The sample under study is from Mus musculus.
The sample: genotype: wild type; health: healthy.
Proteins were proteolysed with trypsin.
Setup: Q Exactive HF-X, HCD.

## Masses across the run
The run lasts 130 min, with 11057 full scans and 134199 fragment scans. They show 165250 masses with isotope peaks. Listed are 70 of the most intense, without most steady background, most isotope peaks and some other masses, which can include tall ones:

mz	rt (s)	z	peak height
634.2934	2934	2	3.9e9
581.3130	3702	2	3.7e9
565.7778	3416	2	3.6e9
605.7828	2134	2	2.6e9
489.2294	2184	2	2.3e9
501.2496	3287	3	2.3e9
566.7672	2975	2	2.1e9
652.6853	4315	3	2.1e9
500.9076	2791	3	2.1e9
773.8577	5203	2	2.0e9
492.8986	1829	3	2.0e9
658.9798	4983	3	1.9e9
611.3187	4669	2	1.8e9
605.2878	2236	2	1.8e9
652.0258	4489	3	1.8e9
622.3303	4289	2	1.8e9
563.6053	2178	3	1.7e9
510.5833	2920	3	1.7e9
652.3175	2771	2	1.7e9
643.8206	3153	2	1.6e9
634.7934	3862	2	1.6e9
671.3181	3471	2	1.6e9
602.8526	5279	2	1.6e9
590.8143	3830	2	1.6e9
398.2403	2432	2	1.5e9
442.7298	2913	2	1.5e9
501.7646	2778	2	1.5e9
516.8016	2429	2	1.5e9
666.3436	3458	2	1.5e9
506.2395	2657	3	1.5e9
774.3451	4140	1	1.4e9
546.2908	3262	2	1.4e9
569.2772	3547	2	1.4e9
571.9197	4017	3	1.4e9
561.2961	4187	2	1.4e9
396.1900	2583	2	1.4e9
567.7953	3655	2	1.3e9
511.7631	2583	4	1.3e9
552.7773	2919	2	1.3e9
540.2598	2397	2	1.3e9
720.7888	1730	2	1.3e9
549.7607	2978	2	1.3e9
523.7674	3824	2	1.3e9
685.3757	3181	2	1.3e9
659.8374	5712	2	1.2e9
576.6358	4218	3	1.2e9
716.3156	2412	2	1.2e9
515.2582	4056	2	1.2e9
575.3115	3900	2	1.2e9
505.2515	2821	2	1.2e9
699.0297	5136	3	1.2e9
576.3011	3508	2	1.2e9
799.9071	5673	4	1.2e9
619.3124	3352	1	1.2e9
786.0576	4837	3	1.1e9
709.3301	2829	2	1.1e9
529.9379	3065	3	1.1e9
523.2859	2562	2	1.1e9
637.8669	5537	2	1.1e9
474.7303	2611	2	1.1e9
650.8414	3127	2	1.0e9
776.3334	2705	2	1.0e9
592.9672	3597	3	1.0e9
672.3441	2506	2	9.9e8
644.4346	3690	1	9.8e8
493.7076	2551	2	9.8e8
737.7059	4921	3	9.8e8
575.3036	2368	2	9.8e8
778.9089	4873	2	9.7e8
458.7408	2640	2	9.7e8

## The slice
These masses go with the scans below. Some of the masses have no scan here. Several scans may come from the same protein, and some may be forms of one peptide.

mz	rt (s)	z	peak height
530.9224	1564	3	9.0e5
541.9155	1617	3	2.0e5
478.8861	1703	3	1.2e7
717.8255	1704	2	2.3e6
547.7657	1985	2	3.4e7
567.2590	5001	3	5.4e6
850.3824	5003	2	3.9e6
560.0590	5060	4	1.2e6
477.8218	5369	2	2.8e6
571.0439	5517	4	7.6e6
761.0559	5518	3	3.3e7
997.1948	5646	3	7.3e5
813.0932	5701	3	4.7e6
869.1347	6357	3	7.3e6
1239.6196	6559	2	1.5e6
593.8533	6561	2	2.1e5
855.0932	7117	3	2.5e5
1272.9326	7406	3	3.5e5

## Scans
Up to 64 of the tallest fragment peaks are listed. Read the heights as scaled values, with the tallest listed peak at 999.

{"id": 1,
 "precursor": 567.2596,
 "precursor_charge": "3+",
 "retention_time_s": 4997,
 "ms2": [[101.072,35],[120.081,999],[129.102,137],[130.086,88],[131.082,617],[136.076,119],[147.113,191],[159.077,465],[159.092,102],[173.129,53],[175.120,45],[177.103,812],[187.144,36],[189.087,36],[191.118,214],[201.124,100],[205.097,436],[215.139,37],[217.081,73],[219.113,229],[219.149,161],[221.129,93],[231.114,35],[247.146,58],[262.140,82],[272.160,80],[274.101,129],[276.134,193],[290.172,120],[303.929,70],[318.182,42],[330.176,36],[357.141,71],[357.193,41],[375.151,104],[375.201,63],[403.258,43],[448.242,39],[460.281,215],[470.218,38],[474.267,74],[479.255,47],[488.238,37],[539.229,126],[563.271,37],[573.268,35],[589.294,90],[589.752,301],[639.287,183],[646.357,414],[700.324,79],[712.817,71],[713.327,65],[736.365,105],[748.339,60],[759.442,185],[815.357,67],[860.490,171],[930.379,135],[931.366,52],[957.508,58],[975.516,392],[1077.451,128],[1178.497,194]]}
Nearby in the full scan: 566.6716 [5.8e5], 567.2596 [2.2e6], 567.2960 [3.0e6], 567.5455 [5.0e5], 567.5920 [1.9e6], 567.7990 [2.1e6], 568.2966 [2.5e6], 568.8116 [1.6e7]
Call: GFAFVTFDDHDSVDK
Reliability: 99%
Source protein: Heterogeneous nuclear ribonucleoprotein A1 (Hnrnpa1, P49312)
Peak labels: y1 147.113, y2 262.140, y4 448.242, y5 563.271, y6 700.324, y7 815.357, y8 930.379, y9 1077.451, y9²⁺ 539.229, y10 1178.497, y10²⁺ 589.752, y11²⁺ 639.287, y12²⁺ 712.817, y13²⁺ 748.339, b2 205.097, b3 276.134, y1-H2O 129.102, y1-NH3 130.086, a2 177.103, int VT-CO 173.129, int FA-CO 191.118, int VT 201.124, int FA 219.113, int FV-CO 219.149, int FV 247.146, int AFV 318.182, F immonium 120.081

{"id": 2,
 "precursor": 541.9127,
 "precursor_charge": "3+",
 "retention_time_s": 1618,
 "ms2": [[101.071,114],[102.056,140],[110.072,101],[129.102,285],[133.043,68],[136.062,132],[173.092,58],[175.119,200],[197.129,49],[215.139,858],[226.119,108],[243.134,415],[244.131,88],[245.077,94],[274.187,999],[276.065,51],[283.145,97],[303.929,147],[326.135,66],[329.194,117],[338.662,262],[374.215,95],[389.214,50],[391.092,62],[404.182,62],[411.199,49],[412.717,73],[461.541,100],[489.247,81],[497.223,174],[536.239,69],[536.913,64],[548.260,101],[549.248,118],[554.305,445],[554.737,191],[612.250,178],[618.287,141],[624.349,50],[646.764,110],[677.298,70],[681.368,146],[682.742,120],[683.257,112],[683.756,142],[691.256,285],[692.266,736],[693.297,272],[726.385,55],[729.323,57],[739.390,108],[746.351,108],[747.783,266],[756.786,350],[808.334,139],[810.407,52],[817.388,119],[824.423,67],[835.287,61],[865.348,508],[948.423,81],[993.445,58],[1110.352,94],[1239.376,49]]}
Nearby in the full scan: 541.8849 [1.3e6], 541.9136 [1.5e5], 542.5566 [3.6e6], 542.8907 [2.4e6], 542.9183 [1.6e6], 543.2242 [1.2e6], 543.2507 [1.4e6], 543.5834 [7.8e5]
Call: QS[Dehydrated]VNHQMAQEDAQR
Reliability: 75%
Not ruled out: something else (25%)
Source protein: Annexin A7 (Anxa7, Q07076), if the peptide is right
Peak labels: y1 175.119, y3 374.215, y4 489.247, y5 618.287, y6 746.351, y7 817.388, y8 948.423, b4 411.199, b5 548.260, b6²⁺ 338.662, b7²⁺ 404.182, y6-NH3 729.323, a1 101.071, p-NH3³⁺ 536.239, E immonium 102.056, H immonium 110.072

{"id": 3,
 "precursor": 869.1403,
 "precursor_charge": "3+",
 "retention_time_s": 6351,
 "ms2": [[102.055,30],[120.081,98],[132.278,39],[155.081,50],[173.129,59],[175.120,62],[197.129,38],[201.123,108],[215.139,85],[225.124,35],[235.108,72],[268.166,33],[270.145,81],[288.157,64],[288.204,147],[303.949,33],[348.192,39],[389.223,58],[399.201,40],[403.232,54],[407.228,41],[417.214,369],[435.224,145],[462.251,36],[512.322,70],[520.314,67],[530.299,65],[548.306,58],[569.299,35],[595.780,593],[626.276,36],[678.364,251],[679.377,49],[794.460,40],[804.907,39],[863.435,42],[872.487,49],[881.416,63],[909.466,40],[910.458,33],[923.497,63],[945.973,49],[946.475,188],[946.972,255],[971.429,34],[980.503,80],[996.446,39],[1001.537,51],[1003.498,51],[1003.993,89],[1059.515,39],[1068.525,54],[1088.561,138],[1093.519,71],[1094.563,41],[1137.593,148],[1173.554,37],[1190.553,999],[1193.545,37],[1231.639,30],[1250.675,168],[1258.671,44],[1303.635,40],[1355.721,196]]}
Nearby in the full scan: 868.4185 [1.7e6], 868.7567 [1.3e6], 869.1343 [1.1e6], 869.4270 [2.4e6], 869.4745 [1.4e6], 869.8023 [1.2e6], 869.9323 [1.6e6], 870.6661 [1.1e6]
Call: KGVNLPNAEVDLPGLSEQDLLDLR
Reliability: 90%
Source protein: Pyruvate kinase PKLR (Pklr, P53657)
Peak labels: y1 175.120, y2 288.204, y3 403.232, y7 872.487, y8 1001.537, y9 1088.561, y11 1258.671, y12 1355.721, y12²⁺ 678.364, b5 512.322, b8 794.460, b9 923.497, b9²⁺ 462.251, b11 1137.593, b11²⁺ 569.299, b12 1250.675, b3-NH3 268.166, int PNAEVD 626.276, E immonium 102.055
Another precursor seems to contribute: SISFIPPDGEFELMR, 2+, precursor 869.43. Ions: b2 201.123, b3 288.157, b4 435.224, b5 548.306, y7 881.416, y8 996.446, y10 1190.553, y11 1303.635

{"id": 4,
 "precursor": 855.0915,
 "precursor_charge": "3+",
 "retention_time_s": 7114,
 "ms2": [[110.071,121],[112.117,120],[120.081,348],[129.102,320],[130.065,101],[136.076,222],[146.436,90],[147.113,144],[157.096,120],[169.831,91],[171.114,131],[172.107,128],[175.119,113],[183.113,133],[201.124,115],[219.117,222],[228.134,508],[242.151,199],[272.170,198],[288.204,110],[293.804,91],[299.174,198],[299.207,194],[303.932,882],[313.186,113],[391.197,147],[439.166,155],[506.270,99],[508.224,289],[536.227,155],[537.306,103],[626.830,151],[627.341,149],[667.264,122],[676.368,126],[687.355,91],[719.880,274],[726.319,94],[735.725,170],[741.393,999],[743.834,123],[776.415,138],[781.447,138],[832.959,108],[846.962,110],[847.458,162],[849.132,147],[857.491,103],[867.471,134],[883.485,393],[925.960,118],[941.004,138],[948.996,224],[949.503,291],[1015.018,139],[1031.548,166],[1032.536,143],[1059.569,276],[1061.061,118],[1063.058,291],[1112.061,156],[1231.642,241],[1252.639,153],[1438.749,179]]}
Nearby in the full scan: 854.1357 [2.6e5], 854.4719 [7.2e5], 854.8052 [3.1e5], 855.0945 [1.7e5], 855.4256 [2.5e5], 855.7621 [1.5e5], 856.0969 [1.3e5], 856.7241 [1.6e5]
Call: C[Pyro-carbamidomethyl]PTPPMMTLISVGGQHQGVFGLPR
Reliability: 35%
Not ruled out: something else (65%)
Source protein: Palmitoyl-protein thioesterase 1 (Ppt1, O88531), if the peptide is right
Peak labels: y1 175.119, y2 272.170, y12 1252.639, y12²⁺ 626.830, y13²⁺ 676.368, y14 1438.749, y14²⁺ 719.880, y15²⁺ 776.415, y16²⁺ 832.959, y17²⁺ 883.485, y18²⁺ 948.996, y20²⁺ 1063.058, y21³⁺ 741.393, b4 439.166, b5 536.227, b6 667.264, a5 508.224, int PMMTLI 687.355, H immonium 110.071, F immonium 120.081, y18²⁺ 13C 949.503

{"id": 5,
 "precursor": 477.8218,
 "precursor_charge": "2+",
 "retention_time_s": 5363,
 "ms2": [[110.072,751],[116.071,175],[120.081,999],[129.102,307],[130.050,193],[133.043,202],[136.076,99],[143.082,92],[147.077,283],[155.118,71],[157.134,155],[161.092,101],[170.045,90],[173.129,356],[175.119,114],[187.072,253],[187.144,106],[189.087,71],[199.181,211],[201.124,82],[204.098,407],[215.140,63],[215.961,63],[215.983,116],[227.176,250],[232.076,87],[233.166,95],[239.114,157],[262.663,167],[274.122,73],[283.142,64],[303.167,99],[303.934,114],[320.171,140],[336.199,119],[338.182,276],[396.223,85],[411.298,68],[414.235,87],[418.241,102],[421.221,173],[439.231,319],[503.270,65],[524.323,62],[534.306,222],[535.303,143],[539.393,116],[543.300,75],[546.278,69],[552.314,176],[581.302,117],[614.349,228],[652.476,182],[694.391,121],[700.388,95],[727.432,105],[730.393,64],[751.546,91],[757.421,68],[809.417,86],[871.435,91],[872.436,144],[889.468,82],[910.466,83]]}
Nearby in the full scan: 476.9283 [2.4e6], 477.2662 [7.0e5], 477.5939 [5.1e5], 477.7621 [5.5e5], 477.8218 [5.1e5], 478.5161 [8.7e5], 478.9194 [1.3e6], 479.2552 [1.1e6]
Call: KLLLAIVGQ
Reliability: 99%
Source protein: Annexin A7 (Anxa7, Q07076)
Peak labels: y1 147.077, y2 204.098, y3 303.167, b5 539.393, b6 652.476, b7 751.546, y1-NH3 130.050, y2-NH3 187.072

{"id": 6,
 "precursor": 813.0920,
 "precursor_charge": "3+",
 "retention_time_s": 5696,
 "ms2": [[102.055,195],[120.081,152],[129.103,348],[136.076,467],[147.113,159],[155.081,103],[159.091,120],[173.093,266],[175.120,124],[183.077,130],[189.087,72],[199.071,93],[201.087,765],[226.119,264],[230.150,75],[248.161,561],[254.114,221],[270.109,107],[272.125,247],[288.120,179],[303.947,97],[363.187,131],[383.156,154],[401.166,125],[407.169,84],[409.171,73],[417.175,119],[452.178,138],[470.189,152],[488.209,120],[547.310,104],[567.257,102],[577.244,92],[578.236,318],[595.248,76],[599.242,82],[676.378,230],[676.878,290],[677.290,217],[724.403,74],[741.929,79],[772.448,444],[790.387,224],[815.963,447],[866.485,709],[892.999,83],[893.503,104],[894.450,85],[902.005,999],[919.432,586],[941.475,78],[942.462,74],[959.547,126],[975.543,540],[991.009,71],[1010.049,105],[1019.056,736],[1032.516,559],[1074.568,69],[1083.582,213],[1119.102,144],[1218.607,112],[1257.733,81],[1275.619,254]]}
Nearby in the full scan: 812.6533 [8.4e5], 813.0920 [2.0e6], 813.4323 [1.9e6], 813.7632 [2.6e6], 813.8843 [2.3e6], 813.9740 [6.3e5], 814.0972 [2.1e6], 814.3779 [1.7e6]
Call: EAAESFATSPLSYRPVAIALDTK
Reliability: 99%
Source protein: Pyruvate kinase PKLR (Pklr, P53657)
Peak labels: y1 147.113, y2 248.161, y3 363.187, y5 547.310, y14²⁺ 772.448, y15²⁺ 815.963, y16²⁺ 866.485, y17²⁺ 902.005, y18²⁺ 975.543, y19²⁺ 1019.056, y20²⁺ 1083.582, y21²⁺ 1119.102, b2 201.087, b3 272.125, b4 401.166, y1-H2O 129.103, y2-H2O 230.150, y17-H2O²⁺ 892.999, y19-H2O²⁺ 1010.049, y20-H2O²⁺ 1074.568, b2-H2O 183.077, b3-H2O 254.114, b4-H2O 383.156, b5-H2O 470.189, a1 102.055, a2 173.093, int AES-H2O 270.109, int AES 288.120, F immonium 120.081, Y immonium 136.076, y17-H2O²⁺ 13C 893.503
Another precursor seems to contribute: TSYGWIEIVGC[Carbamidomethyl]ADR, 2+, precursor 813.88. Ions: y1 175.120, b2 189.087, b4 409.171, y5 578.236, b5 595.248, y7 790.387, y8 919.432, y9 1032.516, y11 1275.619

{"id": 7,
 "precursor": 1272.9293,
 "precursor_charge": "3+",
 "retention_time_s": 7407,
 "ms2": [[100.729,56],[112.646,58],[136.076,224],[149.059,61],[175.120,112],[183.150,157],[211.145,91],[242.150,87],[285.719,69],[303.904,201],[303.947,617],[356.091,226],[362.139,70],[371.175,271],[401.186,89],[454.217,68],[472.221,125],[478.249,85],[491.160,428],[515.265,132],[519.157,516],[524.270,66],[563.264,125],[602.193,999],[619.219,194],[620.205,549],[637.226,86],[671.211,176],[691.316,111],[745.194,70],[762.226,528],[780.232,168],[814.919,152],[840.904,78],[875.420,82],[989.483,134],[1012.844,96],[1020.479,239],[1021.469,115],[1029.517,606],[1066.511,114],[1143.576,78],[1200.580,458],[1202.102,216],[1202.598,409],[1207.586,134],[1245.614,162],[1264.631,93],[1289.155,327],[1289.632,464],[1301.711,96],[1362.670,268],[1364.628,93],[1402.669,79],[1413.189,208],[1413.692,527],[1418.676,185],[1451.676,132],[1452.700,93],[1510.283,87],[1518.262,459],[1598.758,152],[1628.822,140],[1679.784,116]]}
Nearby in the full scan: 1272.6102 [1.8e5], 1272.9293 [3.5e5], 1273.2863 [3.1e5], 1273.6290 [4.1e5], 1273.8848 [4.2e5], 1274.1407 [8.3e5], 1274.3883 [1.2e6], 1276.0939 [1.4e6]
Call: unknown

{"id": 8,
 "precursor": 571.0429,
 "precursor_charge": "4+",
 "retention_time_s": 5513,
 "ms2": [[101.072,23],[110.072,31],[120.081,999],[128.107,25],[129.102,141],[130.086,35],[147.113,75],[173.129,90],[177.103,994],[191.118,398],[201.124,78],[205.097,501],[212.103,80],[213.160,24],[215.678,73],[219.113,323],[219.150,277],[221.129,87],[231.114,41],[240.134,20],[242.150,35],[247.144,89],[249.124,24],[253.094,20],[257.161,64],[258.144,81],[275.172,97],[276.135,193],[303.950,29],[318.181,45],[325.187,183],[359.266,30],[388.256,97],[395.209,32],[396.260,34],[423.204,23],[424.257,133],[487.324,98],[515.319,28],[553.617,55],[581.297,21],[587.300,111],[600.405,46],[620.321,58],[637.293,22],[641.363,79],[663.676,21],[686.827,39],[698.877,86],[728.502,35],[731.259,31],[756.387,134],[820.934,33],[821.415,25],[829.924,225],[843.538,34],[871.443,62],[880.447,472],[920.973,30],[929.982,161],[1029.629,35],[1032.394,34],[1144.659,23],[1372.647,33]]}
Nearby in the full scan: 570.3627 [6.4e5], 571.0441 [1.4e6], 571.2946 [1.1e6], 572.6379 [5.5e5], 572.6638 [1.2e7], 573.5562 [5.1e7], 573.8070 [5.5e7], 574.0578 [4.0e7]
Relative to scan 1, this peptide measures about 581.39 Da heavier. Recurring here: that scan's b2, b3 and y1. Moved by the same mass, divided by the ion's charge: scan 1's y2 to 843.538 (y7 here), y4 to 1029.629 (y9 here), y5 to 1144.659 (y10 here), y9²⁺ to 829.924 (y14²⁺ here), y10²⁺ to 880.447 (y15²⁺ here).
Call: GFAFVTFDDHDSVDKIVIQK
Reliability: 99%
Source protein: Heterogeneous nuclear ribonucleoprotein A1 (Hnrnpa1, P49312)
Peak labels: y1 147.113, y2 275.172, y3 388.256, y4 487.324, y5 600.405, y6 728.502, y7 843.538, y9 1029.629, y9²⁺ 515.319, y10 1144.659, y11²⁺ 641.363, y12²⁺ 698.877, y13²⁺ 756.387, y14²⁺ 829.924, y14³⁺ 553.617, y15²⁺ 880.447, y15³⁺ 587.300, y16²⁺ 929.982, y16³⁺ 620.321, b2 205.097, b3 276.135, b4 423.204, y1-H2O 129.102, y1-NH3 130.086, y2-H2O 257.161, y2-NH3 258.144, y14-NH3²⁺ 821.415, y15-H2O²⁺ 871.443, y16-H2O²⁺ 920.973, a2 177.103, a4 395.209, int VT-CO 173.129, int FA-CO 191.118, int VT 201.124, int IV 213.160, int FA 219.113, int FV-CO 219.150, int TF-CO 221.129, int TF-H2O 231.114, int IQ 242.150, int FV 247.144, int TF 249.124, int DH 253.094, int AFV 318.181, Q immonium 101.072, H immonium 110.072, F immonium 120.081

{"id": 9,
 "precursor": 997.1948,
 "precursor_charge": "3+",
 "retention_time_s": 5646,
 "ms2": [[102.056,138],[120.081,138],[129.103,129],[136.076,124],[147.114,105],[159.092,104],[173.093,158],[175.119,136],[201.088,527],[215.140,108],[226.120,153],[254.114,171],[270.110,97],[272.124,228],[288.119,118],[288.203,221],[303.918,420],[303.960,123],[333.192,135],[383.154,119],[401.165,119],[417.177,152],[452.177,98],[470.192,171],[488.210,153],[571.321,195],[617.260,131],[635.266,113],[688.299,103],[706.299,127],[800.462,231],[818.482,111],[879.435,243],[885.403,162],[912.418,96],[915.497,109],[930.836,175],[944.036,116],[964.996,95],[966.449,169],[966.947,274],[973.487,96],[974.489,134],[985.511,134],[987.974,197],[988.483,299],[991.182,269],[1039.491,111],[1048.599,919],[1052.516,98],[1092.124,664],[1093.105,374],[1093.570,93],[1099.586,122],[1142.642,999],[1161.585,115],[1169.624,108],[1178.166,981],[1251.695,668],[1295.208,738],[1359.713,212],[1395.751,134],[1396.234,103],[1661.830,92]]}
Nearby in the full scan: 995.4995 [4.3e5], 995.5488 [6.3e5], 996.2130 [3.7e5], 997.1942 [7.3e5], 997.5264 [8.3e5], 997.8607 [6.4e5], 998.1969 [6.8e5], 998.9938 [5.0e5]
Compared with scan 6, the neutral mass is about 552.31 Da heavier. Shared peaks include scan 6's b2, b3 and b4. Moved by the same mass, divided by the ion's charge: that scan's y2 to 800.462 (y7 here), y3 to 915.497 (y8 here), y14²⁺ to 1048.599 (y19²⁺ here), y15²⁺ to 1092.124 (y20²⁺ here), y16²⁺ to 1142.642 (y21²⁺ here).
Call: EAAESFATSPLSYRPVAIALDTKGPEIR
Reliability: 99%
Source protein: Pyruvate kinase PKLR (Pklr, P53657)
Peak labels: y1 175.119, y2 288.203, y5 571.321, y7 800.462, y8 915.497, y15²⁺ 818.482, y19²⁺ 1048.599, y20²⁺ 1092.124, y21²⁺ 1142.642, y22²⁺ 1178.166, y23²⁺ 1251.695, y24²⁺ 1295.208, y25²⁺ 1359.713, b2 201.088, b3 272.124, b4 401.165, b6 635.266, b7 706.299, b3-H2O 254.114, b4-H2O 383.154, b5-H2O 470.192, b6-H2O 617.260, b7-H2O 688.299, a1 102.056, a2 173.093, p-H2O³⁺ 991.182, int AES-H2O 270.110, int AES 288.119, F immonium 120.081, Y immonium 136.076

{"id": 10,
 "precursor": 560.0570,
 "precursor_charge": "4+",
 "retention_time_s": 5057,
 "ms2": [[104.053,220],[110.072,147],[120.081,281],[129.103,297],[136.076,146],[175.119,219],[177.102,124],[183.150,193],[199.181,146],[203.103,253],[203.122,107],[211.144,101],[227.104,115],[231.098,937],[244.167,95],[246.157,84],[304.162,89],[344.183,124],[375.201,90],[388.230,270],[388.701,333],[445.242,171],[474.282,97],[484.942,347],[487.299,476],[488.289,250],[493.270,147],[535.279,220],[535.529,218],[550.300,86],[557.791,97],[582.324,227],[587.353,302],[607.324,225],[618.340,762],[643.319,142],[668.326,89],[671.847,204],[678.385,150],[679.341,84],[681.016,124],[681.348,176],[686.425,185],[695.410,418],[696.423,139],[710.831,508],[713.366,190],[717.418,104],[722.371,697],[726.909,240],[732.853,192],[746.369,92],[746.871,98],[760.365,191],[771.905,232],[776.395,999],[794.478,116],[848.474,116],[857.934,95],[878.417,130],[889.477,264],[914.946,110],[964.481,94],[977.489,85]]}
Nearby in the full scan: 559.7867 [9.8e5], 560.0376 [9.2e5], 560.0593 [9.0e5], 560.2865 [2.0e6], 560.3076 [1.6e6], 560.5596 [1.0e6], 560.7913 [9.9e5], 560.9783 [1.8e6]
Call: KIGPEGLVTEVEHGGFLGNRK
Reliability: 99%
Source protein: Pyruvate kinase PKLR (Pklr, P53657)
Peak labels: y4 474.282, y8 848.474, y9²⁺ 493.270, y10²⁺ 557.791, y11²⁺ 607.324, y12²⁺ 671.847, y13²⁺ 722.371, y14²⁺ 771.905, b6 582.324, b7 695.410, b8 794.478, y1-H2O 129.103, y13-H2O²⁺ 713.366, b7-NH3 678.385, int GGFL 375.201, H immonium 110.072, F immonium 120.081

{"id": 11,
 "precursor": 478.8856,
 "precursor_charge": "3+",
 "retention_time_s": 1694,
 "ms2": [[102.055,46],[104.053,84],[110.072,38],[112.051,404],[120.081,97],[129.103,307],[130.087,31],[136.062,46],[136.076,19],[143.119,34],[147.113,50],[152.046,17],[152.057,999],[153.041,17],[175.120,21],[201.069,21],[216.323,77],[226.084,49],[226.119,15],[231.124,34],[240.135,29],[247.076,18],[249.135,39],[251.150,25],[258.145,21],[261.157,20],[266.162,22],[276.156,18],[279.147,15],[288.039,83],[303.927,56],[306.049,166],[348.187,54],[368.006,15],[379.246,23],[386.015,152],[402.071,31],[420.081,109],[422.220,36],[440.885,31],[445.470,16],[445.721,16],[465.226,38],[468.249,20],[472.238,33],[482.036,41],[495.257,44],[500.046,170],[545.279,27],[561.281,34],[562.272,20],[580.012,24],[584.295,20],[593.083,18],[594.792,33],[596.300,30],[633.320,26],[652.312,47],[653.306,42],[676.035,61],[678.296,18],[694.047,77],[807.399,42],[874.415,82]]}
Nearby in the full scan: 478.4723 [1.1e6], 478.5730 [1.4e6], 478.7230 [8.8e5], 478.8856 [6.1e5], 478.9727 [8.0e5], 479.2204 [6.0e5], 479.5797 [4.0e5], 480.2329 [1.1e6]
Call: MDGEKPVDASEEK
Reliability: 90%
Source protein: Threonine--tRNA ligase 1, cytoplasmic (Tars1, Q9D0R2)
Peak labels: y1 147.113, y2 276.156, y6 678.296, y8 874.415, y11²⁺ 594.792, y12²⁺ 652.312, b2 247.076, y1-H2O 129.103, y1-NH3 130.087, y2-H2O 258.145, E immonium 102.055, M immonium 104.053

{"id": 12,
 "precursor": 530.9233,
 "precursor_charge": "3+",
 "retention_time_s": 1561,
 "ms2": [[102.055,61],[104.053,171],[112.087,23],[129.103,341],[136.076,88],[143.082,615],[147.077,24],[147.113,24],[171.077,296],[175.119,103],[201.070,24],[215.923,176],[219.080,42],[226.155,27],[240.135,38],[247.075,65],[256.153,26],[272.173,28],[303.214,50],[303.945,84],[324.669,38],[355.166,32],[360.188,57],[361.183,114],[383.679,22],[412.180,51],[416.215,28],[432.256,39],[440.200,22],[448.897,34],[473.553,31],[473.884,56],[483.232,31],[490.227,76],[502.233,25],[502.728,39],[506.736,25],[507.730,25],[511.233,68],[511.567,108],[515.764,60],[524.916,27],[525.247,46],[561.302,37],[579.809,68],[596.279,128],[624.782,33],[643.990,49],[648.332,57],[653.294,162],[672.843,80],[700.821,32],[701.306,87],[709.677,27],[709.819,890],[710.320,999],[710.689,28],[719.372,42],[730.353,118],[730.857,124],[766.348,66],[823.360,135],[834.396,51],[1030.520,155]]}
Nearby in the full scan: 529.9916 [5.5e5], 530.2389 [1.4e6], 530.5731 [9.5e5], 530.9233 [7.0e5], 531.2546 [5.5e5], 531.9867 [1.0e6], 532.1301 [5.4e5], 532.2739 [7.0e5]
Relative to scan 11, this peptide measures about 156.11 Da heavier. Recurring here: scan 11's b2. Moved by the same mass, divided by the ion's charge: that scan's y6 to 834.396 (y7 here), y8 to 1030.520 (y9 here), y11²⁺ to 672.843 (y12²⁺ here), y12²⁺ to 730.353 (y13²⁺ here).
Call: MDGEKPVDASEEKR
Reliability: 90%
Source protein: Threonine--tRNA ligase 1, cytoplasmic (Tars1, Q9D0R2)
Peak labels: y1 175.119, y2 303.214, y3 432.256, y4 561.302, y5 648.332, y5²⁺ 324.669, y6 719.372, y6²⁺ 360.188, y7 834.396, y9 1030.520, y9²⁺ 515.764, y10²⁺ 579.809, y12²⁺ 672.843, y12³⁺ 448.897, y13²⁺ 730.353, b2 247.075, a2 219.080, p-H2O³⁺ 524.916, p-NH3³⁺ 525.247, E immonium 102.055, M immonium 104.053, R-NH3 immonium 112.087, y13²⁺ 13C 730.857

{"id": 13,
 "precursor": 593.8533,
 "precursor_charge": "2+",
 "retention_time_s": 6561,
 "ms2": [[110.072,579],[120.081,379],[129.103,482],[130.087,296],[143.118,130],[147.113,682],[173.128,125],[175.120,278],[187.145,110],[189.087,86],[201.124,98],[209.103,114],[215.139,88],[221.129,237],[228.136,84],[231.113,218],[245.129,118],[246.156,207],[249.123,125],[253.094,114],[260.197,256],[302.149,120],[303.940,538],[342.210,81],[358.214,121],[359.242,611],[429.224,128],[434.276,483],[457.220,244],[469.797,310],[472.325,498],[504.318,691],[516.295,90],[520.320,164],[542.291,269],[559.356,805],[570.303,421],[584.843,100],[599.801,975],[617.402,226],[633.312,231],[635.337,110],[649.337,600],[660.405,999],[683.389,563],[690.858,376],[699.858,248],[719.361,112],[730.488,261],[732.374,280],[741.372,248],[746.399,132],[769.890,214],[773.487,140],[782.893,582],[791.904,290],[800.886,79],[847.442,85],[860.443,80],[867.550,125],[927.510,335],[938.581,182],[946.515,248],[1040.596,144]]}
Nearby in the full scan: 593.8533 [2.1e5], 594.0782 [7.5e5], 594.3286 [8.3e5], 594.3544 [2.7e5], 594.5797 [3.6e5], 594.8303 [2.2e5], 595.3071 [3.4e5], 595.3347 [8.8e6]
Call: FTAHIIPFLK
Reliability: 99%
Source protein: Palmitoyl-protein thioesterase 1 (Ppt1, O88531)
Peak labels: y1 147.113, y2 260.197, y4 504.318, y5 617.402, y6 730.488, y7 867.550, y7²⁺ 434.276, y8 938.581, y8²⁺ 469.797, y9²⁺ 520.320, b2 249.123, b4 457.220, b5 570.303, b6 683.389, b8 927.510, b9 1040.596, y1-H2O 129.103, y1-NH3 130.087, b2-H2O 231.113, b3-H2O 302.149, a2 221.129, a4 429.224, p-H2O²⁺ 584.843, int IPF 358.214, H immonium 110.072, F immonium 120.081

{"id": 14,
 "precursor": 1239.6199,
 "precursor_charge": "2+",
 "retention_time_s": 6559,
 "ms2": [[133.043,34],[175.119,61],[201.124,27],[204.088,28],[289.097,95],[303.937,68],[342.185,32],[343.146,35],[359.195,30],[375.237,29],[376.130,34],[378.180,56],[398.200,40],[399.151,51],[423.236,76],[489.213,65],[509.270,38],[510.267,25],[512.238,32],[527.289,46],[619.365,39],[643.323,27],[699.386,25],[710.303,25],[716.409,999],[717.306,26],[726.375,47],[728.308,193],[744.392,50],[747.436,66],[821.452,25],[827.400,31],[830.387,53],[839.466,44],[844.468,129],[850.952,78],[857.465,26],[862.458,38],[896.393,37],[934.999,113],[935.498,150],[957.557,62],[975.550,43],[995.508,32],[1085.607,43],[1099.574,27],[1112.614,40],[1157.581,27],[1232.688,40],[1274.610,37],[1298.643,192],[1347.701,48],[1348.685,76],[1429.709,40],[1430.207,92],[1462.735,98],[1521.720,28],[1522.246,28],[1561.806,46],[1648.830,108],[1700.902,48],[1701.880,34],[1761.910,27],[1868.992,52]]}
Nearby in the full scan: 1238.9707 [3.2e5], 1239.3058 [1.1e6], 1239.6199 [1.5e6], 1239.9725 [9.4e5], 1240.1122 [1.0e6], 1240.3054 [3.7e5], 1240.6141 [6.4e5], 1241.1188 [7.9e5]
Call: LSC[Carbamidomethyl]QPMLSVDDFQLQPPVTFR
Reliability: 90%
Source protein: Nucleoplasmin-3 (Npm3, Q9CPP0)
Peak labels: y1 175.119, y3 423.236, y5 619.365, y6 716.409, y7 844.468, y8 957.557, y9 1085.607, y10 1232.688, y11 1347.701, y12 1462.735, y13 1561.806, y14 1648.830, y15 1761.910, y17²⁺ 995.508, b2 201.124, b4 489.213, b6 717.306, b7 830.387, y6-NH3 699.386, b3-H2O 343.146, int C[Carbamidomethyl]Q 289.097, int PML 342.185, int SC[Carbamidomethyl]Q 376.130, C(cam) immonium 133.043
Another precursor seems to contribute: GSITSVQAIYVPADDLTDPAPATTFAHLDATTVLSR, 3+, precursor 1238.97. Ions: b4 359.195, y3 375.237, b8 744.392, y7 747.436, y8 862.458, y9 975.550, y10 1112.614, y16 1700.902, y18 1868.992

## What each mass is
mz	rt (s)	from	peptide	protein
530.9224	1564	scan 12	MDGEKPVDASEEKR	Tars1
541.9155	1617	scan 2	QS[Dehydrated]VNHQMAQEDAQR (uncertain)	Anxa7, if the peptide is right
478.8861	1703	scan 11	MDGEKPVDASEEK	Tars1
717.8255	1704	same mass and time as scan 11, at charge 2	MDGEKPVDASEEK	Tars1
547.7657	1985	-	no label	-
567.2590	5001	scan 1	GFAFVTFDDHDSVDK	Hnrnpa1
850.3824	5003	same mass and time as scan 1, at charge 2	GFAFVTFDDHDSVDK	Hnrnpa1
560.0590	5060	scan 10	KIGPEGLVTEVEHGGFLGNRK	Pklr
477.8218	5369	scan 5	KLLLAIVGQ	Anxa7
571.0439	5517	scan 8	GFAFVTFDDHDSVDKIVIQK	Hnrnpa1
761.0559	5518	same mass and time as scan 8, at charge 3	GFAFVTFDDHDSVDKIVIQK	Hnrnpa1
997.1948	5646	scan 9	EAAESFATSPLSYRPVAIALDTKGPEIR	Pklr
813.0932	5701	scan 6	EAAESFATSPLSYRPVAIALDTK	Pklr
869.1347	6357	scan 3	KGVNLPNAEVDLPGLSEQDLLDLR	Pklr
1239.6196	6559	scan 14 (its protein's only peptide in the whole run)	LSC[Carbamidomethyl]QPMLSVDDFQLQPPVTFR	Npm3 (rests on one peptide)
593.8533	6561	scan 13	FTAHIIPFLK	Ppt1
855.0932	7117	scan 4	C[Pyro-carbamidomethyl]PTPPMMTLISVGGQHQGVFGLPR (only a guess)	Ppt1, if the peptide is right
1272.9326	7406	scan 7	no label	-

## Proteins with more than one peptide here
- Scans 1 and 8: 2 peptides of Heterogeneous nuclear ribonucleoprotein A1 (Hnrnpa1, P49312). These scans cover residues 147-166 of its 320 residues.
- Scans 3, 6, 9 and 10: 4 peptides of Pyruvate kinase PKLR (Pklr, P53657). These scans cover residues 136-163 and 230-273 of its 574 residues.
- Scans 11 and 12: 2 peptides of Threonine--tRNA ligase 1, cytoplasmic (Tars1, Q9D0R2). These scans cover residues 13-26 of its 722 residues.